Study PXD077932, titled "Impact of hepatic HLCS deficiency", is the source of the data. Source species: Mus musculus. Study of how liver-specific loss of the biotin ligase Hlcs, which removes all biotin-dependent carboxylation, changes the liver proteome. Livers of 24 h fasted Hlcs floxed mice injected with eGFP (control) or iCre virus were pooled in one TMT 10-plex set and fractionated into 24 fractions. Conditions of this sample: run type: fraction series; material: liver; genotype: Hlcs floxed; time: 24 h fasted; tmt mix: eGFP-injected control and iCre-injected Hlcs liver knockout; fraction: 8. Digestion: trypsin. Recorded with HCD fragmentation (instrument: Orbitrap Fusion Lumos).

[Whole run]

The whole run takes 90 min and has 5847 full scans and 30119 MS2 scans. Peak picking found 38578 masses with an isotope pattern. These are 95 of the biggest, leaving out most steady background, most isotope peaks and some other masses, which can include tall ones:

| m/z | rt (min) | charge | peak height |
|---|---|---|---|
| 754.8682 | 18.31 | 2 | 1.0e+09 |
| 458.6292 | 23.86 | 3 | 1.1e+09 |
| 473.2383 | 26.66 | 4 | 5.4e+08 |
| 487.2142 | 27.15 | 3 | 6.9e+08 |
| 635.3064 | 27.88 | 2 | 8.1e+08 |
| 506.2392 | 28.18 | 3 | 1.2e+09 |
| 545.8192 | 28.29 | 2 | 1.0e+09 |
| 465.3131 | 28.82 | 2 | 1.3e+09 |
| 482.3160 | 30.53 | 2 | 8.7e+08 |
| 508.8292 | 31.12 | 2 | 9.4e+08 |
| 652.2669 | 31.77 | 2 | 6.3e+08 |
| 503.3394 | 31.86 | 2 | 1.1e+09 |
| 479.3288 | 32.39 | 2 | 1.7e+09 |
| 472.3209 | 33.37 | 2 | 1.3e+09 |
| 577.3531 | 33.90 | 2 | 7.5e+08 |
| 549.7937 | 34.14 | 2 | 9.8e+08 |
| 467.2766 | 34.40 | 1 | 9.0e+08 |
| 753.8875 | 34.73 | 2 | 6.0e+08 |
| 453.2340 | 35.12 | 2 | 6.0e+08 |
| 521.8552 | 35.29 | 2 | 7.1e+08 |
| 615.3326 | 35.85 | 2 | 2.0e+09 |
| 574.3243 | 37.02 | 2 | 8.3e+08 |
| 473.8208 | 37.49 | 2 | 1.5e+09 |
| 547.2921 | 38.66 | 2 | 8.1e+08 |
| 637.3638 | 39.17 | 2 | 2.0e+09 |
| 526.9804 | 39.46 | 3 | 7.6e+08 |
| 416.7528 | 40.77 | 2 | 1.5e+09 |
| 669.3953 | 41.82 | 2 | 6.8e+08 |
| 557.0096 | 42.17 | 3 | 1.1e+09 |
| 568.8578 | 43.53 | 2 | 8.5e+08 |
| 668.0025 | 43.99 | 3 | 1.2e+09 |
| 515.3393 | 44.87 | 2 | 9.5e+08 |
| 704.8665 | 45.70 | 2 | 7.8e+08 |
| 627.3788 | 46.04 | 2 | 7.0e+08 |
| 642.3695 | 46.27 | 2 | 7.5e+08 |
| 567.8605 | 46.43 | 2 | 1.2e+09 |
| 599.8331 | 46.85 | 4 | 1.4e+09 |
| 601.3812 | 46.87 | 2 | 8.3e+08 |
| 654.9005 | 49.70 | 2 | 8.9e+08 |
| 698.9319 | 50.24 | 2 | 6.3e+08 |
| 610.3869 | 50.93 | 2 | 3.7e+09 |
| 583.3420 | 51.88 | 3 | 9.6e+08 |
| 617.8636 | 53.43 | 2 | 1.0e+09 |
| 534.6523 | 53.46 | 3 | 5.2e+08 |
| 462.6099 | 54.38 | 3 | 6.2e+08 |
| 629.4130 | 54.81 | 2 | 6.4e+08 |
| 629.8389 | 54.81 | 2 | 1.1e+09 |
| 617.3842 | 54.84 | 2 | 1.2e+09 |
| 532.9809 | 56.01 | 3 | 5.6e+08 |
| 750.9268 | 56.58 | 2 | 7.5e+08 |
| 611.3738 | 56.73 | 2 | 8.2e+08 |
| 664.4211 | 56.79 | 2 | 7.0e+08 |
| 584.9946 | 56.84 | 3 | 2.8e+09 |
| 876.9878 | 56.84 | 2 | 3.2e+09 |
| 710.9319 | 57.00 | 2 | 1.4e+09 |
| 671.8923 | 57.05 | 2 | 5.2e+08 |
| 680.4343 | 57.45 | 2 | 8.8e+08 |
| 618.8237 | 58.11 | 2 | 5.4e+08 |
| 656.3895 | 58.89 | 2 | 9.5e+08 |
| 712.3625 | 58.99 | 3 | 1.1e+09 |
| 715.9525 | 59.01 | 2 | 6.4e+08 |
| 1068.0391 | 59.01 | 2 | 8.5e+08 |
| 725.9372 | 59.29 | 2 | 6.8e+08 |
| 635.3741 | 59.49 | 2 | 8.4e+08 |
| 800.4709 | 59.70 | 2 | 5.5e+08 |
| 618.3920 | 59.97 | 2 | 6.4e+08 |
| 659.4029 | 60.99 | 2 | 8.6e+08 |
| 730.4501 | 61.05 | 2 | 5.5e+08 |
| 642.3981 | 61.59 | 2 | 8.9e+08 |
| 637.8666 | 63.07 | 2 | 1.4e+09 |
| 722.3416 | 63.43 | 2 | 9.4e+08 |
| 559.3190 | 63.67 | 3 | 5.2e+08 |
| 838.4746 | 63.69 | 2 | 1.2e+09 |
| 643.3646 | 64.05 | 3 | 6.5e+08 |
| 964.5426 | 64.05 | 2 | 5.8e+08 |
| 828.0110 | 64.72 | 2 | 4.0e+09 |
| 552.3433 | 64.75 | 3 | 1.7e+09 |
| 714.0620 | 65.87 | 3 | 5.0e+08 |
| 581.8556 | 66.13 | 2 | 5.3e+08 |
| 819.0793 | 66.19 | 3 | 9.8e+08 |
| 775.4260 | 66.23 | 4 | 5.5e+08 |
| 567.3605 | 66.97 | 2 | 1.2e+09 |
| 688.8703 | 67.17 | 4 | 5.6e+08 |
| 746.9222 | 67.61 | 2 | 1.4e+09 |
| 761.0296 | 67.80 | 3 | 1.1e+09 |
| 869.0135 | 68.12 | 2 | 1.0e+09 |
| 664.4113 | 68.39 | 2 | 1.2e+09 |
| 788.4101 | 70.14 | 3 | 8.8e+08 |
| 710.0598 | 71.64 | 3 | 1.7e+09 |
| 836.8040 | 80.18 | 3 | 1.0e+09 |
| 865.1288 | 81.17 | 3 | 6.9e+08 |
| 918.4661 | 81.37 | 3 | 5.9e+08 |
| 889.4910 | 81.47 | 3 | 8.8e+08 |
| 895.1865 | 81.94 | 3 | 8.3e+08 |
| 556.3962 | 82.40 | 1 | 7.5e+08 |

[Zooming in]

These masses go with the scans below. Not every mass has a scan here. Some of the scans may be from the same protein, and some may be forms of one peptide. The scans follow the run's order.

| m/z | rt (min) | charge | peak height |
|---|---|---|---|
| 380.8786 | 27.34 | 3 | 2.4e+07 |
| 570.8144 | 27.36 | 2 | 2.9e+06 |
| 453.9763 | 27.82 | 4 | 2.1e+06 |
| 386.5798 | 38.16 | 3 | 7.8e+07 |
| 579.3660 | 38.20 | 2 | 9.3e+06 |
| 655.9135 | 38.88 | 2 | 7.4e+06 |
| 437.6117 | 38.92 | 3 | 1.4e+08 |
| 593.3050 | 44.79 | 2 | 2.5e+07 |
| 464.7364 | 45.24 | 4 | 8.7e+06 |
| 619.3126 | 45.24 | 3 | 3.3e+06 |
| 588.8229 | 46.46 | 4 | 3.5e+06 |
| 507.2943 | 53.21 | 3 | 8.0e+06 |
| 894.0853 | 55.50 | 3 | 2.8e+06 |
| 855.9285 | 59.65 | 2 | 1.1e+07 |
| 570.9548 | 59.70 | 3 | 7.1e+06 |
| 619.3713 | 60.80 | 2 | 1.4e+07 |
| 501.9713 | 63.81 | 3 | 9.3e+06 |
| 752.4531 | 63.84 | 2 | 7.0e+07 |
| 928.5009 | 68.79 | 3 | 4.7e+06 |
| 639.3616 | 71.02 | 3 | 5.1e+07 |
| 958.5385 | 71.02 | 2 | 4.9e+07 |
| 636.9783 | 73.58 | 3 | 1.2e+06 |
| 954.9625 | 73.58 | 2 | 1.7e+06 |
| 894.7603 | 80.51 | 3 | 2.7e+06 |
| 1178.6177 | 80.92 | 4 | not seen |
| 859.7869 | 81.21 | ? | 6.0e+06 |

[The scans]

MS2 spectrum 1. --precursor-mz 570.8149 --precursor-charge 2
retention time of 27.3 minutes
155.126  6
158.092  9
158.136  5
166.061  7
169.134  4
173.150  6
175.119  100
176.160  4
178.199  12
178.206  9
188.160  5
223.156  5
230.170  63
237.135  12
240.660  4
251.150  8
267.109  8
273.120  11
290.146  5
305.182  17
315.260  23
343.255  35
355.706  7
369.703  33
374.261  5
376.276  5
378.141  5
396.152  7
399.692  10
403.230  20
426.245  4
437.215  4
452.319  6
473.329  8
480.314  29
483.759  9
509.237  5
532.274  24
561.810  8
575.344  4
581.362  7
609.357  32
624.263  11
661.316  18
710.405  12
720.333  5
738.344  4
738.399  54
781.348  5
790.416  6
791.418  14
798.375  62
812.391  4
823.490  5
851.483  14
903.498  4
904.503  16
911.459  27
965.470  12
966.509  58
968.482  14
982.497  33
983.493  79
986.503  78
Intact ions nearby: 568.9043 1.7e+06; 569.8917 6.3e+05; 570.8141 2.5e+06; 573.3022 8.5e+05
Identified fragments:
y1 +R	175.12
y2 +D	290.15
y3 +I	403.23
y4 +E	532.27
y5 +E	661.32
y6 +H	798.38
y6^2	399.69
b1 +[TMT6plex]-L	343.26
b2 +H	480.31
b3 +E	609.36
b4 +E	738.40
b4^2	369.70
b5 +I	851.48
b5^2	426.25
b6 +D	966.51
b6^2	483.76
y1-17	158.09
y2-17	273.12
y6-17	781.35
a1	315.26
a2	452.32
a3	581.36
a4	710.41
a5	823.49
parent-18^2	561.81
internal HE	267.11
internal HEE-18	378.14
internal HEE	396.15
internal HEEI	509.24
intact tag	230.17
Top candidate: [TMT6plex]-LHEEIDR, probability 0.99

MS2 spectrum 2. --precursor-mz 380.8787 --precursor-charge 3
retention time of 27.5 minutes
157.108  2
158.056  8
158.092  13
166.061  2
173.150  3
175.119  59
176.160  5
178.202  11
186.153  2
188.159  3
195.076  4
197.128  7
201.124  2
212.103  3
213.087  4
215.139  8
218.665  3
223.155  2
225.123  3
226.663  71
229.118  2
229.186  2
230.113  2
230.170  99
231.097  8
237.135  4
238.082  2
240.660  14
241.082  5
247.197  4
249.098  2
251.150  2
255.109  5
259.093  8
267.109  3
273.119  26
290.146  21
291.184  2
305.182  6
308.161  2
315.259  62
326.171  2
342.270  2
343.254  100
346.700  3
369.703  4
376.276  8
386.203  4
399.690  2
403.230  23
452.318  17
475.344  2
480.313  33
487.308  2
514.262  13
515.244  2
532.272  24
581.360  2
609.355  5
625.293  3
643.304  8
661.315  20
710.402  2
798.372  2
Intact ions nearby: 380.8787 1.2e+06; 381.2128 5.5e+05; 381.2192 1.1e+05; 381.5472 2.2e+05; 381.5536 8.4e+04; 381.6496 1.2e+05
Same neutral mass as scan 1, in a different charge state and at about the same time. Recurring here: that scan's b4^2, y1, y2, y3, y4, y5, y6 and y6^2.
Identified fragments:
y1 +R	175.12
y2 +D	290.15
y3 +I	403.23
y4 +E	532.27
y5 +E	661.32
y6 +H	798.37
y6^2	399.69
b1 +[TMT6plex]-L	343.25
b2 +H	480.31
b2^2	240.66
b3 +E	609.36
b3^2	305.18
b4^2 +E	369.70
y1-18	157.11
y1-17	158.09
y2-17	273.12
y3-17	386.20
y4-18	514.26
y4-17	515.24
y5-18	643.30
a1	315.26
a2	452.32
a3	581.36
internal ID-28	201.12
internal ID	229.12
internal EE-28	231.10
internal EE-18	241.08
internal HE-18	249.10
internal EE	259.09
internal HE	267.11
intact tag	230.17
Top candidate: [TMT6plex]-LHEEIDR, probability 0.99

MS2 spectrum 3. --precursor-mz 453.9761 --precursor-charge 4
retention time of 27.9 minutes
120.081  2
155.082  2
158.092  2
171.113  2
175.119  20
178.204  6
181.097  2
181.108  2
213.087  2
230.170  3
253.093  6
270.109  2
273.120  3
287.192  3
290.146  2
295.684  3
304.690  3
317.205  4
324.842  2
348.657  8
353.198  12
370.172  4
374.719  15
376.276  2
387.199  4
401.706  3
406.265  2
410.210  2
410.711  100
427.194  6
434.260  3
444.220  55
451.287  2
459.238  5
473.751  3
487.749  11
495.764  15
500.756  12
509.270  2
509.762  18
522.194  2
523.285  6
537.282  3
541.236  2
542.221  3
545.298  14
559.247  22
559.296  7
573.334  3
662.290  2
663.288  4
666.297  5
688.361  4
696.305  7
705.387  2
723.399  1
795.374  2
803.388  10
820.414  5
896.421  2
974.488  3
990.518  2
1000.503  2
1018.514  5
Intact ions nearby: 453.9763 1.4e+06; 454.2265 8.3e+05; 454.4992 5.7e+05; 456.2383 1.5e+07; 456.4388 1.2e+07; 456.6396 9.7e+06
Identified fragments:
y1 +R	175.12
y2 +D	290.15
y3 +P	387.20
y4 +G	444.22
y5 +D	559.25
y6 +H	696.31
y6^2	348.66
y7 +V	795.37
y8 +T	896.42
y10^3 +DP	370.17
b1 +[TMT6plex]-G	287.19
b2 +F	434.26
b3^2 +R	295.68
b4 +D	705.39
b4^2	353.20
b5 +D	820.41
b5^2	410.71
b6^2 +P	459.24
b7 +T	1018.51
b7^2	509.76
b8^2 +V	559.30
y1-17	158.09
y2-17	273.12
y4-17	427.19
y5-18	541.24
y5-17	542.22
b3-17	573.33
b4-17	688.36
b5-17	803.39
b5-18^2	401.71
b7-18	1000.50
b7-18^2	500.76
a2	406.27
a7	990.52
internal GP	155.08
internal DP	213.09
internal HD	253.09
internal DGP	270.11
imm F	120.08
intact tag	230.17
Top candidate: [TMT6plex]-GFRDDPTVHDGPDR, probability 0.99

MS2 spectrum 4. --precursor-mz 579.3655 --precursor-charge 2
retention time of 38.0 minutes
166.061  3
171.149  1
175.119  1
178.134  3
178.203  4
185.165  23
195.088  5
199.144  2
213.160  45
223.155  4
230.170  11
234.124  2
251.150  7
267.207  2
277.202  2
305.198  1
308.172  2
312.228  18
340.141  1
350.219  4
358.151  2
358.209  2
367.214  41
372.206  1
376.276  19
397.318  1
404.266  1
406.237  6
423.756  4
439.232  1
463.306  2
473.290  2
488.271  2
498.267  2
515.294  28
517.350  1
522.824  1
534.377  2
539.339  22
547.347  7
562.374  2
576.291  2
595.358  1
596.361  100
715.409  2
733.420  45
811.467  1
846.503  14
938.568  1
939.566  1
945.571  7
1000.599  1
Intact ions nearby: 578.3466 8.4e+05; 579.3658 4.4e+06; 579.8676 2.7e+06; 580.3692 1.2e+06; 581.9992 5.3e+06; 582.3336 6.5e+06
Identified fragments:
y1 +K[TMT6plex]	376.28
y2 +Y	539.34
y3 +G	596.36
y4 +H	733.42
y4^2	367.21
y5 +L	846.50
y5^2	423.76
y6 +V	945.57
y6^2	473.29
y7^2 +V	522.82
b2 +IV	213.16
b3 +V	312.23
b5 +LH	562.37
y4-18	715.41
a2	185.17
a5	534.38
internal VV-28	171.15
internal HG	195.09
internal VV	199.14
internal LH-28	223.16
internal LH	251.15
internal LHG	308.17
internal VLH	350.22
internal HGY	358.15
intact tag	230.17
Top candidate: IVVLHGYK[TMT6plex], probability 0.99

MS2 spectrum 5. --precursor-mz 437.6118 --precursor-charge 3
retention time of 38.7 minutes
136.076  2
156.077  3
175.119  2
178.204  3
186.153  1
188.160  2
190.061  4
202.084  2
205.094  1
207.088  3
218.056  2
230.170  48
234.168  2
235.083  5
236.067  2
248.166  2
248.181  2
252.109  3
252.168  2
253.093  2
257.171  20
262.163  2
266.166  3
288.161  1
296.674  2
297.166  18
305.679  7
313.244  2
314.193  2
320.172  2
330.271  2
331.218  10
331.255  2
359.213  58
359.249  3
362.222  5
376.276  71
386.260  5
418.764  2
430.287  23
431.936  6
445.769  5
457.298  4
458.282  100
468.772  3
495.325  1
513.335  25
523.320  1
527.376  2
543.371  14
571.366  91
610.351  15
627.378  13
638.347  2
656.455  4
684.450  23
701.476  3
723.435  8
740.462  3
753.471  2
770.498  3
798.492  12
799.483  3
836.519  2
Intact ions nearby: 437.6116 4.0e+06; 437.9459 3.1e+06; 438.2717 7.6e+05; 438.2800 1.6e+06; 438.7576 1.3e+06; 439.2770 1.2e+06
Identified fragments:
y1 +K[TMT6plex]	376.28
y2 +H	513.34
y2^2	257.17
y3 +N	627.38
y3^2	314.19
y4 +L	740.46
b1 +[TMT6plex]-E	359.21
b2 +V	458.28
b3 +L	571.37
b4 +L	684.45
b5 +N	798.49
y1-17	359.25
y2-18	495.33
y3-17	610.35
y3-17^2	305.68
y4-17	723.44
y4-17^2	362.22
y5-17	836.52
y5-17^2	418.76
a1	331.22
a2	430.29
a3	543.37
a4	656.46
a5	770.50
parent-17^3	431.94
internal NH	252.11
intact tag	230.17
Top candidate: [TMT6plex]-EVLLNHK[TMT6plex], probability 0.99

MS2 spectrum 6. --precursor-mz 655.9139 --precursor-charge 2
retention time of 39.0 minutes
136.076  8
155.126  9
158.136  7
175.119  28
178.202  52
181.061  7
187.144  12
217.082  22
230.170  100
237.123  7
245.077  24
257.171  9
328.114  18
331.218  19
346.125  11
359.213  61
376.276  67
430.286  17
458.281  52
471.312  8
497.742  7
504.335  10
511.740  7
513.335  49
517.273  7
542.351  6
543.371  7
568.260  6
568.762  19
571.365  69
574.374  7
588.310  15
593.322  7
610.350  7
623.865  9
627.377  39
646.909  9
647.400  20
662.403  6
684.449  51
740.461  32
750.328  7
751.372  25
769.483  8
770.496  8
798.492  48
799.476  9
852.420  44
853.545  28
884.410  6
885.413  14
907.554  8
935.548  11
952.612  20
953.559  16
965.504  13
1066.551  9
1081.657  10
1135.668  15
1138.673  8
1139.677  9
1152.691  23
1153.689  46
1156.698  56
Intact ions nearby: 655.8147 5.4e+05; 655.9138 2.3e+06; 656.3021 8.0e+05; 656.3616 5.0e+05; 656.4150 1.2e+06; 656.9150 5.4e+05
Same neutral mass as scan 5, at another charge and at about the same time. The peaks in common include scan 5's b2, b3, b4, b5, y1, y2, y3 and y4.
Identified fragments:
y1 +K[TMT6plex]	376.28
y2 +H	513.34
y3 +N	627.38
y4 +L	740.46
y5 +L	853.55
y6 +V	952.61
b1 +[TMT6plex]-E	359.21
b2 +V	458.28
b3 +L	571.37
b4 +L	684.45
b5 +N	798.49
b6 +H	935.55
y3-17	610.35
a1	331.22
a2	430.29
a3	543.37
a5	770.50
a6	907.55
parent-18^2	646.91
parent-17^2	647.40
intact tag	230.17
Top candidate: [TMT6plex]-EVLLNHK[TMT6plex], probability 0.99

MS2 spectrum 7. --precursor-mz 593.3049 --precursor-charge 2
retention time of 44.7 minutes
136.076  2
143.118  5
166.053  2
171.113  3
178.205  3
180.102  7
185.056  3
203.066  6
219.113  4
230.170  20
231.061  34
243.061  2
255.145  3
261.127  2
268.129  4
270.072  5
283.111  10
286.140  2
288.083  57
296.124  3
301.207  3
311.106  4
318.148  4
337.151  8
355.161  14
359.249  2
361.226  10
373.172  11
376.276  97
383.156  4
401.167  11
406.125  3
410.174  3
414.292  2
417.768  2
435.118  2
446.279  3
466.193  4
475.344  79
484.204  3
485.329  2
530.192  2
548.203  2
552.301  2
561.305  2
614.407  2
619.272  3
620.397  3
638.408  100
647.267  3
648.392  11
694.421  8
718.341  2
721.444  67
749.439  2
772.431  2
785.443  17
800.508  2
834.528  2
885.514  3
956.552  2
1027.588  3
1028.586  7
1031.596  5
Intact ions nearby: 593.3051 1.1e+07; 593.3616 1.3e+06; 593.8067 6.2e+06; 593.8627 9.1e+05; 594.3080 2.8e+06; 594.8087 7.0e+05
Identified fragments:
y1 +K[TMT6plex]	376.28
y2 +V	475.34
y3 +Y	638.41
y4 +M[Oxidation]	785.44
b2 +DD	231.06
b3 +G	288.08
b4 +L	401.17
b5 +M[Oxidation]	548.20
y1-17	359.25
y3-18	620.40
y4-64	721.44
y5-64	834.53
b3-18	270.07
b4-18	383.16
b5-64	484.20
b5-18	530.19
b6-64	647.27
a2	203.07
a4	373.17
parent-64^2	561.31
internal GL-28	143.12
internal GL	171.11
internal LM[Oxidation]	261.13
internal M[Oxidation]Y-28	283.11
internal DGL	286.14
internal M[Oxidation]Y	311.11
internal GLM[Oxidation]	318.15
internal M[Oxidation]YV	410.17
imm Y	136.08
intact tag	230.17
Top candidate: DDGLM[Oxidation]YVK[TMT6plex], probability 0.99

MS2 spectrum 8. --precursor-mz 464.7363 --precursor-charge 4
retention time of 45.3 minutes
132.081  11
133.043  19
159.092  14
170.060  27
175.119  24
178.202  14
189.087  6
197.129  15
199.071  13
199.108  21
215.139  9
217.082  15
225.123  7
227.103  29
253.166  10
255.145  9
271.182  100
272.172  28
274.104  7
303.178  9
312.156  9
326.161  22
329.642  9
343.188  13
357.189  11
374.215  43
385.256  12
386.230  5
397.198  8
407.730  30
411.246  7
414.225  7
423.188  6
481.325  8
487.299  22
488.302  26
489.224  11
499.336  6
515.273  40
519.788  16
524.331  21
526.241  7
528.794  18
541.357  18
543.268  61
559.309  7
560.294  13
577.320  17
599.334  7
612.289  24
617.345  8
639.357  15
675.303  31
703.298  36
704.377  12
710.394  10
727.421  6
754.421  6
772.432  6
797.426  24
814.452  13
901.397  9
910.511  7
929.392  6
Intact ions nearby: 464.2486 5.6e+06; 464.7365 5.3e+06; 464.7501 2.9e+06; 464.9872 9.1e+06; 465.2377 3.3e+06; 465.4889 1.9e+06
Identified fragments:
y1 +R	175.12
y2 +P	272.17
y4 +LR	541.36
y4^2	271.18
y6 +AD	727.42
y7 +S	814.45
y7^2	407.73
y9^2 +EL	528.79
y10^2 +P	577.32
b2 +WR	343.19
b3 +A	414.23
b4 +E	543.27
b5 +C[Carbamidomethyl]	703.30
b7 +PE	929.39
y2-17	255.15
y3-17	411.25
y4-17	524.33
y5-17	639.36
y6-17	710.39
y7-17	797.43
y8-17	910.51
y9-18^2	519.79
b2-17	326.16
b3-17	397.20
b4-17	526.24
a3	386.23
a4	515.27
a5	675.30
a7	901.40
internal PE-28	199.11
internal PE	227.10
internal SAD	274.10
internal RAE	357.19
imm C(cam)	133.04
imm W	159.09
Top candidate: WRAEC[Carbamidomethyl]PELSADLRPR, probability 0.99

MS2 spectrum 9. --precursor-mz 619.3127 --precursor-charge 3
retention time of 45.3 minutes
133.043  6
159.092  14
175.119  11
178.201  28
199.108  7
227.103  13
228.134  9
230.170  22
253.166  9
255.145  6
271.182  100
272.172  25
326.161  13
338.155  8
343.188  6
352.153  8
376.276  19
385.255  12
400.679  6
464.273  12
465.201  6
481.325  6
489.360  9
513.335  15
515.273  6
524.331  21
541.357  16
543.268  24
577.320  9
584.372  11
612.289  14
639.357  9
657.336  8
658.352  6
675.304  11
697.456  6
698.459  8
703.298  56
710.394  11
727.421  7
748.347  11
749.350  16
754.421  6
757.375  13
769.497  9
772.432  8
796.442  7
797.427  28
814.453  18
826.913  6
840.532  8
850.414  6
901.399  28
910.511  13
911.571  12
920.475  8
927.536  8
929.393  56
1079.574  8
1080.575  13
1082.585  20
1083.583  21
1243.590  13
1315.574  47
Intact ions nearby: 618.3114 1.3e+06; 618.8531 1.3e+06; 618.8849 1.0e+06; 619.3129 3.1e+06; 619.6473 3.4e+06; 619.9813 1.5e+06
The same neutral mass as scan 8, at another charge and at about the same time. The peaks in common include scan 8's b7, y1, y2, y4, y4^2, y6, y7 and y10^2.
Identified fragments:
y1 +R	175.12
y2 +P	272.17
y4 +LR	541.36
y4^2	271.18
y6 +AD	727.42
y7 +S	814.45
y8 +L	927.54
y8^2	464.27
y10^2 +PE	577.32
y11^2 +C[Carbamidomethyl]	657.34
y13^2 +AE	757.38
b2 +WR	343.19
b4 +AE	543.27
b5 +C[Carbamidomethyl]	703.30
b5^2	352.15
b6^2 +P	400.68
b7 +E	929.39
b7^2	465.20
b11	1315.57
y2-17	255.15
y4-17	524.33
y5-17	639.36
y6-17	710.39
y7-18	796.44
y7-17	797.43
y8-17	910.51
y14-17^2	826.91
b2-17	326.16
a4	515.27
a5	675.30
a7	901.40
internal PE-28	199.11
internal PE	227.10
imm C(cam)	133.04
imm W	159.09
Top candidate: WRAEC[Carbamidomethyl]PELSADLRPR, probability 0.99

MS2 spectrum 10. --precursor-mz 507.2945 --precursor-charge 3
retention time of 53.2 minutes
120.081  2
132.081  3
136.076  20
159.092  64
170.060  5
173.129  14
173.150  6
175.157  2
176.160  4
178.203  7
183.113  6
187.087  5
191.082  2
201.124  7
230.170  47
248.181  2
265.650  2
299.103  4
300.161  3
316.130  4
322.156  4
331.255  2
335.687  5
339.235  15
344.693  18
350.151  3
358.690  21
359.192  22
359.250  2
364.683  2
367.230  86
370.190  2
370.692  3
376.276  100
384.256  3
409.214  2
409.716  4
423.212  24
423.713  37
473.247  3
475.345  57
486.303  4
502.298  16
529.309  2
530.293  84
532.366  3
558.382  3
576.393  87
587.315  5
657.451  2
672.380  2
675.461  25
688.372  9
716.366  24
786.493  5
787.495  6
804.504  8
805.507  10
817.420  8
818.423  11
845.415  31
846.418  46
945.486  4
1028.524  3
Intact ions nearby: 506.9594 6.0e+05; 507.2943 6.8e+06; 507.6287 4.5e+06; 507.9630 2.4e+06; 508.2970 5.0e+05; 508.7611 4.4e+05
Identified fragments:
y1 +K[TMT6plex]	376.28
y2 +V	475.35
y3 +T	576.39
y4 +V	675.46
y5 +E	804.50
b1 +[TMT6plex]-H	367.23
b2 +Y	530.29
b2^2	265.65
b3 +W	716.37
b3^2	358.69
b4 +E	845.42
b4^2	423.21
y1-17	359.25
y3-18	558.38
y4-18	657.45
y5-18	786.49
a1	339.24
a2	502.30
a3	688.37
a4	817.42
internal VT-28	173.13
internal VT-18	183.11
internal VT	201.12
internal WE	316.13
internal YW-28	322.16
internal YW	350.15
imm Y	136.08
imm W	159.09
intact tag	230.17
Top candidate: [TMT6plex]-HYWEVTVK[TMT6plex], probability 0.99

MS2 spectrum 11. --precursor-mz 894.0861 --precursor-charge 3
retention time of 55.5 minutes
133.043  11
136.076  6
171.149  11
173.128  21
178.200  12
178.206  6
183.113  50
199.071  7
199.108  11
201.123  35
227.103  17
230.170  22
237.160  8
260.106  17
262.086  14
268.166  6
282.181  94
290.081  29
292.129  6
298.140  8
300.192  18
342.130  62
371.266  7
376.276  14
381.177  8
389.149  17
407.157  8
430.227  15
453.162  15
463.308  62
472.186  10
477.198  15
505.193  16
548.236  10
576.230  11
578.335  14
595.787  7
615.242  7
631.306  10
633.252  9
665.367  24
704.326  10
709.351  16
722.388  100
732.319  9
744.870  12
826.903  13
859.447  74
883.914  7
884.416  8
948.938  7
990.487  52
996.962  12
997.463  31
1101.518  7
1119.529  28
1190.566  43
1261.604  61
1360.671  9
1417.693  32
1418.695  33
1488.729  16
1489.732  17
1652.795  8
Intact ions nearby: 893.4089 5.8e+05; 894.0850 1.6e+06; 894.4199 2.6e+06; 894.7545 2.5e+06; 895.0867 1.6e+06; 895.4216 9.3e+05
Identified fragments:
y1 +K[TMT6plex]	376.28
y2 +S	463.31
y3 +D	578.34
y4 +S	665.37
y5 +G	722.39
y6 +H	859.45
y6^2	430.23
y7 +M	990.49
y8 +E	1119.53
y9 +A	1190.57
y9^2	595.79
y10 +A	1261.60
y10^2	631.31
y11 +V	1360.67
y12 +G	1417.69
y12^2	709.35
y13 +A	1488.73
y13^2	744.87
y15^2 +DY	883.91
y17^2 +PE	996.96
b2 +VT	201.12
b3 +V	300.19
y8-18	1101.52
b2-18	183.11
b3-18	282.18
a2	173.13
internal EP-28	199.11
internal EP	227.10
internal VC[Carbamidomethyl]	260.11
internal C[Carbamidomethyl]E-28	262.09
internal C[Carbamidomethyl]E	290.08
internal YAG	292.13
internal PED	342.13
internal VC[Carbamidomethyl]E	389.15
internal DYAG	407.16
internal PEDY	505.19
internal PEDYA	576.23
internal PEDYAG	633.25
imm C(cam)	133.04
imm Y	136.08
intact tag	230.17
y15^2 M+1	884.42
y12 M+1	1418.70
y13 M+1	1489.73
Top candidate: VTVVC[Carbamidomethyl]EPEDYAGVAAEMHGSDSK[TMT6plex], probability 0.99

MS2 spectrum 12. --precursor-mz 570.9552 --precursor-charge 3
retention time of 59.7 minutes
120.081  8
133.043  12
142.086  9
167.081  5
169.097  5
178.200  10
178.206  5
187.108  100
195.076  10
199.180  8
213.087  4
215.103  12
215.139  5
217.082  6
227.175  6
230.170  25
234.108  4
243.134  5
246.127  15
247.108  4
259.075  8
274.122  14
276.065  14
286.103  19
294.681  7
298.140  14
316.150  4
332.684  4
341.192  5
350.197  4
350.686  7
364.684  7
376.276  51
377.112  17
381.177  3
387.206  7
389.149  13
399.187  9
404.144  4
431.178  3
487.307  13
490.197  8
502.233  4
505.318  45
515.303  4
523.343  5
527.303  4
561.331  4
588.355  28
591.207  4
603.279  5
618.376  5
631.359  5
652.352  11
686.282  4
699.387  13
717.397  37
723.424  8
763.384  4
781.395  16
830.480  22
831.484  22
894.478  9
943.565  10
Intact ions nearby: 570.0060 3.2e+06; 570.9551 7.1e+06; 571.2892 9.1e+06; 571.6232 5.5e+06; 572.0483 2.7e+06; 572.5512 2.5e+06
Identified fragments:
y1 +K[TMT6plex]	376.28
y2 +E	505.32
y3 +M[Oxidation]	652.35
y4 +E	781.40
y5 +I	894.48
b2 +DV	215.10
b3 +T	316.15
b4 +D	431.18
b5 +C[Carbamidomethyl]	591.21
y2-18	487.31
y3-64	588.36
y4-64	717.40
y4-18	763.38
y5-64	830.48
y6-64	943.57
b3-18	298.14
b6-18	686.28
a2	187.11
internal TDC[Carbamidomethyl]	377.11
internal C[Carbamidomethyl]LL	387.21
internal DC[Carbamidomethyl]L	389.15
internal TDC[Carbamidomethyl]L	490.20
internal DC[Carbamidomethyl]LL	502.23
imm C(cam)	133.04
intact tag	230.17
y5-64 M+1	831.48
Top candidate: DVTDC[Carbamidomethyl]LLIEM[Oxidation]EK[TMT6plex], probability 0.99

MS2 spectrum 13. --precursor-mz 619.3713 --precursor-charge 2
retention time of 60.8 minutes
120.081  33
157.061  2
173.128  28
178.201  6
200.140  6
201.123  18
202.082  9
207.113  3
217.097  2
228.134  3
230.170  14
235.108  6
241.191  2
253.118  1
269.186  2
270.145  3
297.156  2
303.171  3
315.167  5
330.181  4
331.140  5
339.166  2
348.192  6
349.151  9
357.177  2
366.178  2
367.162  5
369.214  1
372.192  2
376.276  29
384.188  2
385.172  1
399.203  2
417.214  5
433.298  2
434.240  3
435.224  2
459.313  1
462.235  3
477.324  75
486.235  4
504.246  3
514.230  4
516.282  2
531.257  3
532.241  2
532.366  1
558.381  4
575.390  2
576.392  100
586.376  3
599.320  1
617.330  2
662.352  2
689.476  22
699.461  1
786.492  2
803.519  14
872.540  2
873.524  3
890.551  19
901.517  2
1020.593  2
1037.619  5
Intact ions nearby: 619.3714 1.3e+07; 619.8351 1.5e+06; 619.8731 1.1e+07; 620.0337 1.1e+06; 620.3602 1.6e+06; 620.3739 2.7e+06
Identified fragments:
y1 +K[TMT6plex]	376.28
y2 +T	477.32
y3 +V	576.39
y4 +I	689.48
y5 +N	803.52
y6 +S	890.55
y7 +F	1037.62
b2 +SL	201.12
b3 +F	348.19
b4 +S	435.22
b6 +NI	662.35
y2-18	459.31
y3-18	558.38
y5-17	786.49
y6-18	872.54
y6-17	873.52
y7-17	1020.59
b3-18	330.18
b4-18	417.21
b5-18	531.26
b5-17	532.24
a2	173.13
internal NI-28	200.14
internal SN	202.08
internal FS-28	207.11
internal FS-18	217.10
internal NI	228.13
internal FS	235.11
internal SNI-18	297.16
internal SNI	315.17
internal FSN-18	331.14
internal FSN	349.15
internal LFSN	462.24
imm F	120.08
intact tag	230.17
Top candidate: SLFSNIVTK[TMT6plex], probability 0.99

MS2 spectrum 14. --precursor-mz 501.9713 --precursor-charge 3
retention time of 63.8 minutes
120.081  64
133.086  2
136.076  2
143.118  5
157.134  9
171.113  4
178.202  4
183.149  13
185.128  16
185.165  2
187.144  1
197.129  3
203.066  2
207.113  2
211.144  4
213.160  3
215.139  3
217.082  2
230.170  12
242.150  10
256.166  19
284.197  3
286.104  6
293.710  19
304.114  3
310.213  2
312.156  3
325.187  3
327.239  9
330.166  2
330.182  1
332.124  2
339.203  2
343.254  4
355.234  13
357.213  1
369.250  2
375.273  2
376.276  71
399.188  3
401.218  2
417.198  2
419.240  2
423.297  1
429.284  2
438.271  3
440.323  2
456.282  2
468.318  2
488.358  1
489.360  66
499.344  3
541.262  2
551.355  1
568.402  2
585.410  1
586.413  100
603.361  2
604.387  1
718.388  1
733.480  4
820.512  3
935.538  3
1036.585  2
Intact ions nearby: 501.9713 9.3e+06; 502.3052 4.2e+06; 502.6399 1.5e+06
Identified fragments:
y1 +K[TMT6plex]	376.28
y2 +L	489.36
y3 +P	586.41
y3^2	293.71
y4 +F	733.48
y5 +S	820.51
y6 +D	935.54
y7 +T	1036.59
b2 +IA	185.13
b3 +A	256.17
b4 +V	355.23
b5 +L	468.32
y3-18	568.40
b6-18	551.36
a2	157.13
a4	327.24
a5	440.32
internal AV-28	143.12
internal AV	171.11
internal PL-28	183.15
internal VL-28	185.17
internal LT-28	187.14
internal LT-18	197.13
internal DS	203.07
internal PL	211.14
internal VL	213.16
internal LT	215.14
internal TD	217.08
internal AAV	242.15
internal AVL	284.20
internal TDS-18	286.10
internal TDS	304.11
internal LTD-18	312.16
internal LTD	330.17
internal LTDS	417.20
imm F	120.08
intact tag	230.17
Top candidate: IAAVLTDSFPLK[TMT6plex], probability 0.99

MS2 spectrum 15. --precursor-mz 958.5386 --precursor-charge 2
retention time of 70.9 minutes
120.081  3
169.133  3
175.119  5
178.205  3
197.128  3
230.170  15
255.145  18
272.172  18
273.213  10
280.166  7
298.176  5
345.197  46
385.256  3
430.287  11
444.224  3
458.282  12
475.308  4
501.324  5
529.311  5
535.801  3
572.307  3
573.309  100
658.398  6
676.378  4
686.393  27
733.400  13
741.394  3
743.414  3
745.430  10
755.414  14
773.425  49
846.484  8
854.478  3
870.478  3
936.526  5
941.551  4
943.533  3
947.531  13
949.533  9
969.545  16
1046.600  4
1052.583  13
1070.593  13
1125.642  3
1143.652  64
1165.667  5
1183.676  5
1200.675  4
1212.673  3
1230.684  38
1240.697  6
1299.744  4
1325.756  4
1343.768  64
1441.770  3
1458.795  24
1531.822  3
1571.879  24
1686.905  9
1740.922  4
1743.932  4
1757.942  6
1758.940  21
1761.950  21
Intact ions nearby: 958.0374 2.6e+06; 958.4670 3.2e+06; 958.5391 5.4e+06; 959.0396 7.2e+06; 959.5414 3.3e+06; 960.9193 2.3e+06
Identified fragments:
y1 +R	175.12
y2 +P	272.17
y3 +I	385.26
y5 +GS	529.31
y6 +F	676.38
y7 +G	733.40
y8 +I	846.48
y9 +T	947.53
y10 +V	1046.60
y11 +P	1143.65
y12 +S	1230.68
y13 +L	1343.77
y14 +D	1458.80
y15 +I	1571.88
b1 +[TMT6plex]-D	345.20
b2 +I	458.28
b3 +D	573.31
b4 +L	686.39
b5 +S	773.43
b6 +P	870.48
b7 +V	969.55
b8 +T	1070.59
b9 +I	1183.68
b10 +G	1240.70
b13 +FGS	1531.82
y2-17	255.15
y11-18	1125.64
y12-18	1212.67
y13-18	1325.76
y14-17	1441.77
b5-18	755.41
b8-18	1052.58
b9-18	1165.67
a2	430.29
a4	658.40
a5	745.43
a7	941.55
parent-18^2	949.53
internal PV-28	169.13
internal PV	197.13
internal LSP-18	280.17
internal LSP	298.18
imm F	120.08
intact tag	230.17
Top candidate: [TMT6plex]-DIDLSPVTIGFGSIPR, probability 0.99

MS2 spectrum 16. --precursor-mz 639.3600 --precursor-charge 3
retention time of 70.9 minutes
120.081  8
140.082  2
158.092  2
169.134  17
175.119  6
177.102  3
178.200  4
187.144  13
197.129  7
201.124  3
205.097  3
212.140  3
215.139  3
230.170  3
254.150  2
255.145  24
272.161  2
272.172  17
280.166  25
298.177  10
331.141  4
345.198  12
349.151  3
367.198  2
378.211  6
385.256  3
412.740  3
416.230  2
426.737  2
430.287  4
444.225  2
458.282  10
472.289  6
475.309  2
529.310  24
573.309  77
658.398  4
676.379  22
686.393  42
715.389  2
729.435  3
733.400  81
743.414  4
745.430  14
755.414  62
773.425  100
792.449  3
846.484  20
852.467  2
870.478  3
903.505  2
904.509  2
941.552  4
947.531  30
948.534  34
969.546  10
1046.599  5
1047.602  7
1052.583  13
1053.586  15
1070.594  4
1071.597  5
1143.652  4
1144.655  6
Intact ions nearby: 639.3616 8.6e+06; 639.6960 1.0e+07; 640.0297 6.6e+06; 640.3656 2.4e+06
The same neutral mass as scan 15, at another charge and at about the same time. Recurring here: scan 15's y3, y5, y6, y7, y8, y9, y10 and y11.
Identified fragments:
y1 +R	175.12
y2 +P	272.17
y3 +I	385.26
y4 +S	472.29
y5 +G	529.31
y6 +F	676.38
y7 +G	733.40
y8 +I	846.48
y9 +T	947.53
y10 +V	1046.60
y11 +P	1143.65
b1 +[TMT6plex]-D	345.20
b2 +I	458.28
b3 +D	573.31
b4 +L	686.39
b5 +S	773.43
b6 +P	870.48
b7 +V	969.55
b8 +T	1070.59
y1-17	158.09
y2-17	255.15
y7-18	715.39
b5-18	755.41
b6-18	852.47
b8-18	1052.58
a2	430.29
a4	658.40
a5	745.43
a7	941.55
internal PV-28	169.13
internal GF-28	177.10
internal TI-28	187.14
internal PV	197.13
internal LS	201.12
internal GF	205.10
internal TI	215.14
internal TIG-18	254.15
internal TIG	272.16
internal LSP-18	280.17
internal LSP	298.18
internal GFGS	349.15
imm F	120.08
intact tag	230.17
y9 M+1	948.53
y10 M+1	1047.60
b8-18 M+1	1053.59
b8 M+1	1071.60
Top candidate: [TMT6plex]-DIDLSPVTIGFGSIPR, probability 0.99

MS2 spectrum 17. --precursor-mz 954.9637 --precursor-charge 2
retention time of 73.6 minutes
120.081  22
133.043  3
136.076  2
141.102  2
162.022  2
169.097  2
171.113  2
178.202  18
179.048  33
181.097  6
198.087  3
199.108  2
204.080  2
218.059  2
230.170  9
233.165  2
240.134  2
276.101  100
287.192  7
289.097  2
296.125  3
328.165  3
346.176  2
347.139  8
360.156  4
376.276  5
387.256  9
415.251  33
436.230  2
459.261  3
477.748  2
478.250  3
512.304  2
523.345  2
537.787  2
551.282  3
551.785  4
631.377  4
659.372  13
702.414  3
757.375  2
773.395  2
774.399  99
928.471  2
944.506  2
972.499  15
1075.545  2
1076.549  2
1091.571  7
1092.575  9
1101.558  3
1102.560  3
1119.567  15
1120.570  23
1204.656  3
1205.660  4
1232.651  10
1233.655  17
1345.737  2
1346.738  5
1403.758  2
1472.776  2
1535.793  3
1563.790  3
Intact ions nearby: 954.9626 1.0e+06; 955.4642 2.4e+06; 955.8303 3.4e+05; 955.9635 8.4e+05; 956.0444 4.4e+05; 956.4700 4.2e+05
Identified fragments:
y1 +C[Carbamidomethyl]	179.05
y2 +P	276.10
y3 +A	347.14
b1 +[TMT6plex]-G	287.19
b2 +Q	415.25
b3 +P	512.30
b4 +F	659.37
b5 +D	774.40
b7 +PT	972.50
b8 +F	1119.57
b9 +L	1232.65
b10 +I	1345.74
b5-17	757.38
b8-18	1101.56
a2	387.26
a4	631.38
a7	944.51
a8	1091.57
a9	1204.66
internal AP-28	141.10
internal AP	169.10
internal IG	171.11
internal PT-18	181.10
internal PT	199.11
internal GC[Carbamidomethyl]	218.06
internal GC[Carbamidomethyl]A	289.10
internal PTF-18	328.17
internal PTF	346.18
internal PFD	360.16
internal PTFL	459.26
imm F	120.08
imm C(cam)	133.04
intact tag	230.17
a8 M+1	1092.58
b8-18 M+1	1102.56
a9 M+1	1205.66
Top candidate: [TMT6plex]-GQPFDPTFLIGC[Carbamidomethyl]APC[Carbamidomethyl], probability 0.99

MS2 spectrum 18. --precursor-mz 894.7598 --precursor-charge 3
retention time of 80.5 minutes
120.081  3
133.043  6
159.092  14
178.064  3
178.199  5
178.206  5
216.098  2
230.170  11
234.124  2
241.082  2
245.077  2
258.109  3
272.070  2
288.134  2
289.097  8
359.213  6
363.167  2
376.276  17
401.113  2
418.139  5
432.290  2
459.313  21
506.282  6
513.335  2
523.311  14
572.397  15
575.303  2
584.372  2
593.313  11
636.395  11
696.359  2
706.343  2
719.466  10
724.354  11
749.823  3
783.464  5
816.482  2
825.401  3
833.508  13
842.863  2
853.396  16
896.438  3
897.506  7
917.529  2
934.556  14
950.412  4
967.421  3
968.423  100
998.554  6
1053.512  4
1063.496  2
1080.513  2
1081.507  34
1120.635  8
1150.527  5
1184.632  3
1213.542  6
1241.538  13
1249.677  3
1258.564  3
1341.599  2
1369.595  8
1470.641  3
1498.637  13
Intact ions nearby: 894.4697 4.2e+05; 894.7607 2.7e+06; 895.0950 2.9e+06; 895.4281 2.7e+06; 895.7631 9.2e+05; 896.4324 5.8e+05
Identified fragments:
y1 +K[TMT6plex]	376.28
y2 +M[Oxidation]	523.31
y3 +I	636.40
y4 +F	783.46
y5 +N	897.51
y6 +T	998.55
y7 +W	1184.63
b1 +[TMT6plex]-E	359.21
b2 +F	506.28
b3 +S	593.31
b4 +M	724.35
b5 +E	853.40
b6 +D	968.42
b7 +I	1081.51
b8 +C[Carbamidomethyl]	1241.54
b9 +Q	1369.60
b10 +E	1498.64
y2-64	459.31
y3-64	572.40
y4-64	719.47
y5-64	833.51
y6-64	934.56
y7-64	1120.64
y8-64	1249.68
b3-18	575.30
b4-18	706.34
b6-18	950.41
b7-18	1063.50
a4	696.36
a5	825.40
a7	1053.51
a8	1213.54
a9	1341.60
a10	1470.64
internal TN	216.10
internal ED	245.08
internal QE	258.11
internal WT	288.13
internal C[Carbamidomethyl]Q	289.10
internal TNF	363.17
internal C[Carbamidomethyl]QE	418.14
imm F	120.08
imm C(cam)	133.04
imm W	159.09
intact tag	230.17
Top candidate: [TMT6plex]-EFSMEDIC[Carbamidomethyl]QEWTNFIM[Oxidation]K[TMT6plex], probability 0.99

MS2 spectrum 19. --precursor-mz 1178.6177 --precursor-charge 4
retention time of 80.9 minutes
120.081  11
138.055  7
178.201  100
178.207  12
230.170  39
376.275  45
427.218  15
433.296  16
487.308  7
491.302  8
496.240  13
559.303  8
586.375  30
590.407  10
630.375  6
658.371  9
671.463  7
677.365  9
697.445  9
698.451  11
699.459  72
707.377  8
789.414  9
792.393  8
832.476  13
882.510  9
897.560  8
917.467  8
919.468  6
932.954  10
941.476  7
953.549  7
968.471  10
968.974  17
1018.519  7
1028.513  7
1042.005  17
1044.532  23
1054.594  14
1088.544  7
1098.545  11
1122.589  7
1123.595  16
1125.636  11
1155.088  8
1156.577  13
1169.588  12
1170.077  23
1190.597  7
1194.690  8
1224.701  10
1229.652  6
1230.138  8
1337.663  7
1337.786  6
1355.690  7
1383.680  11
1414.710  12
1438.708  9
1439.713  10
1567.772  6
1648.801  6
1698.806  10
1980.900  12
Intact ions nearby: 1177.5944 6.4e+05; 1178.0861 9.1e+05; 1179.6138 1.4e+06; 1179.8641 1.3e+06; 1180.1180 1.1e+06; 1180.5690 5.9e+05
Identified fragments:
y1 +K[TMT6plex]	376.28
y2 +G	433.30
y4 +EN[Deamidated]	677.37
y10	1414.71
y15^2	1123.60
b3 +[TMT6plex]-GTV	487.31
b4 +V	586.38
b5 +I	699.46
b7 +PT	897.56
b10-18	1194.69
a5	671.46
internal PTLD	427.22
internal PETFK[TMT6plex]	832.48
imm F	120.08
intact tag	230.17
Top candidate: [TMT6plex]-GTVVIPTLDSLLFDNYEFPDPETFK[TMT6plex]PEHFLNEN[Deamidated]GK[TMT6plex], probability 0.80; [TMT6plex]-GTVVIPTLDSLLFDNYEFPDPETFK[TMT6plex]PEHFLN[Deamidated]ENGK[TMT6plex], probability 0.05
The doubt is over which residue is modified.

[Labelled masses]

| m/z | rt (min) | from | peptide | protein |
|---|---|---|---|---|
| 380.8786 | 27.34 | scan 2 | [TMT6plex]-LHEEIDR | Cyp2e1 |
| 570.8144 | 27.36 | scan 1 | [TMT6plex]-LHEEIDR | Cyp2e1 |
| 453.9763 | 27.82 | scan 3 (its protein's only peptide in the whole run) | [TMT6plex]-GFRDDPTVHDGPDR | Ip6k1 (rests on one peptide) |
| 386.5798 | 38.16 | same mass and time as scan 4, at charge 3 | IVVLHGYK[TMT6plex] | Cyp2e1 |
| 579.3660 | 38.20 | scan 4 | IVVLHGYK[TMT6plex] | Cyp2e1 |
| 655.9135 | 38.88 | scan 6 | [TMT6plex]-EVLLNHK[TMT6plex] | Cyp2e1 |
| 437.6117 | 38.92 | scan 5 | [TMT6plex]-EVLLNHK[TMT6plex] | Cyp2e1 |
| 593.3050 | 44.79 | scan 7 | DDGLM[Oxidation]YVK[TMT6plex] | Aadac |
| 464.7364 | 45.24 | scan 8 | WRAEC[Carbamidomethyl]PELSADLRPR | Ttpa |
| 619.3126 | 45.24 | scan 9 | WRAEC[Carbamidomethyl]PELSADLRPR | Ttpa |
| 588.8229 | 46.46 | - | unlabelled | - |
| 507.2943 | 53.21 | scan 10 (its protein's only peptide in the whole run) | [TMT6plex]-HYWEVTVK[TMT6plex] | Spryd4 (rests on one peptide) |
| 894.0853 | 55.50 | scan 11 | VTVVC[Carbamidomethyl]EPEDYAGVAAEMHGSDSK[TMT6plex] | Atic |
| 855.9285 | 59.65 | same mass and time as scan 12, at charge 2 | DVTDC[Carbamidomethyl]LLIEM[Oxidation]EK[TMT6plex] | Cyp2e1 |
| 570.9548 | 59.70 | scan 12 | DVTDC[Carbamidomethyl]LLIEM[Oxidation]EK[TMT6plex] | Cyp2e1 |
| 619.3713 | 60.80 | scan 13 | SLFSNIVTK[TMT6plex] | Atic |
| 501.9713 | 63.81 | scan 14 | IAAVLTDSFPLK[TMT6plex] | Ttpa |
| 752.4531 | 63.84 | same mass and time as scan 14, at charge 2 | IAAVLTDSFPLK[TMT6plex] | Ttpa |
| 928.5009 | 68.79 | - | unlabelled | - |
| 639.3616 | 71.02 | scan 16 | [TMT6plex]-DIDLSPVTIGFGSIPR | Cyp2e1 |
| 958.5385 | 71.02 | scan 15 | [TMT6plex]-DIDLSPVTIGFGSIPR | Cyp2e1 |
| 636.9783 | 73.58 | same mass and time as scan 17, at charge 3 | [TMT6plex]-GQPFDPTFLIGC[Carbamidomethyl]APC[Carbamidomethyl] | Cyp2e1 |
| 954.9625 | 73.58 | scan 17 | [TMT6plex]-GQPFDPTFLIGC[Carbamidomethyl]APC[Carbamidomethyl] | Cyp2e1 |
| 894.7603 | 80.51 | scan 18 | [TMT6plex]-EFSMEDIC[Carbamidomethyl]QEWTNFIM[Oxidation]K[TMT6plex] | Ttpa |
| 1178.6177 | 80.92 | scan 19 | [TMT6plex]-GTVVIPTLDSLLFDNYEFPDPETFK[TMT6plex]PEHFLNEN[Deamidated]GK[TMT6plex] (site uncertain) | Cyp2e1 |
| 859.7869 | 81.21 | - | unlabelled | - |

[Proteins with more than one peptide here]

- Scans 1, 2, 4, 5, 6, 12, 15, 16, 17 and 19: 7 peptides of Cytochrome P450 2E1 (Cyp2e1, Q05421). These scans cover residues 77-84, 88-94, 163-177, 264-275, 325-331, 386-420 and 468-483 of its 493 residues.
- Scans 8, 9, 14 and 18: 3 peptides of Alpha-tocopherol transfer protein (Ttpa, Q8BWP5). These scans cover residues 76-90, 179-190 and 249-265 of its 278 residues.
- Scans 11 and 13: 2 peptides of Bifunctional purine biosynthesis protein ATIC (Atic, Q9CWJ9). These scans cover residues 142-164 and 398-406 of its 592 residues.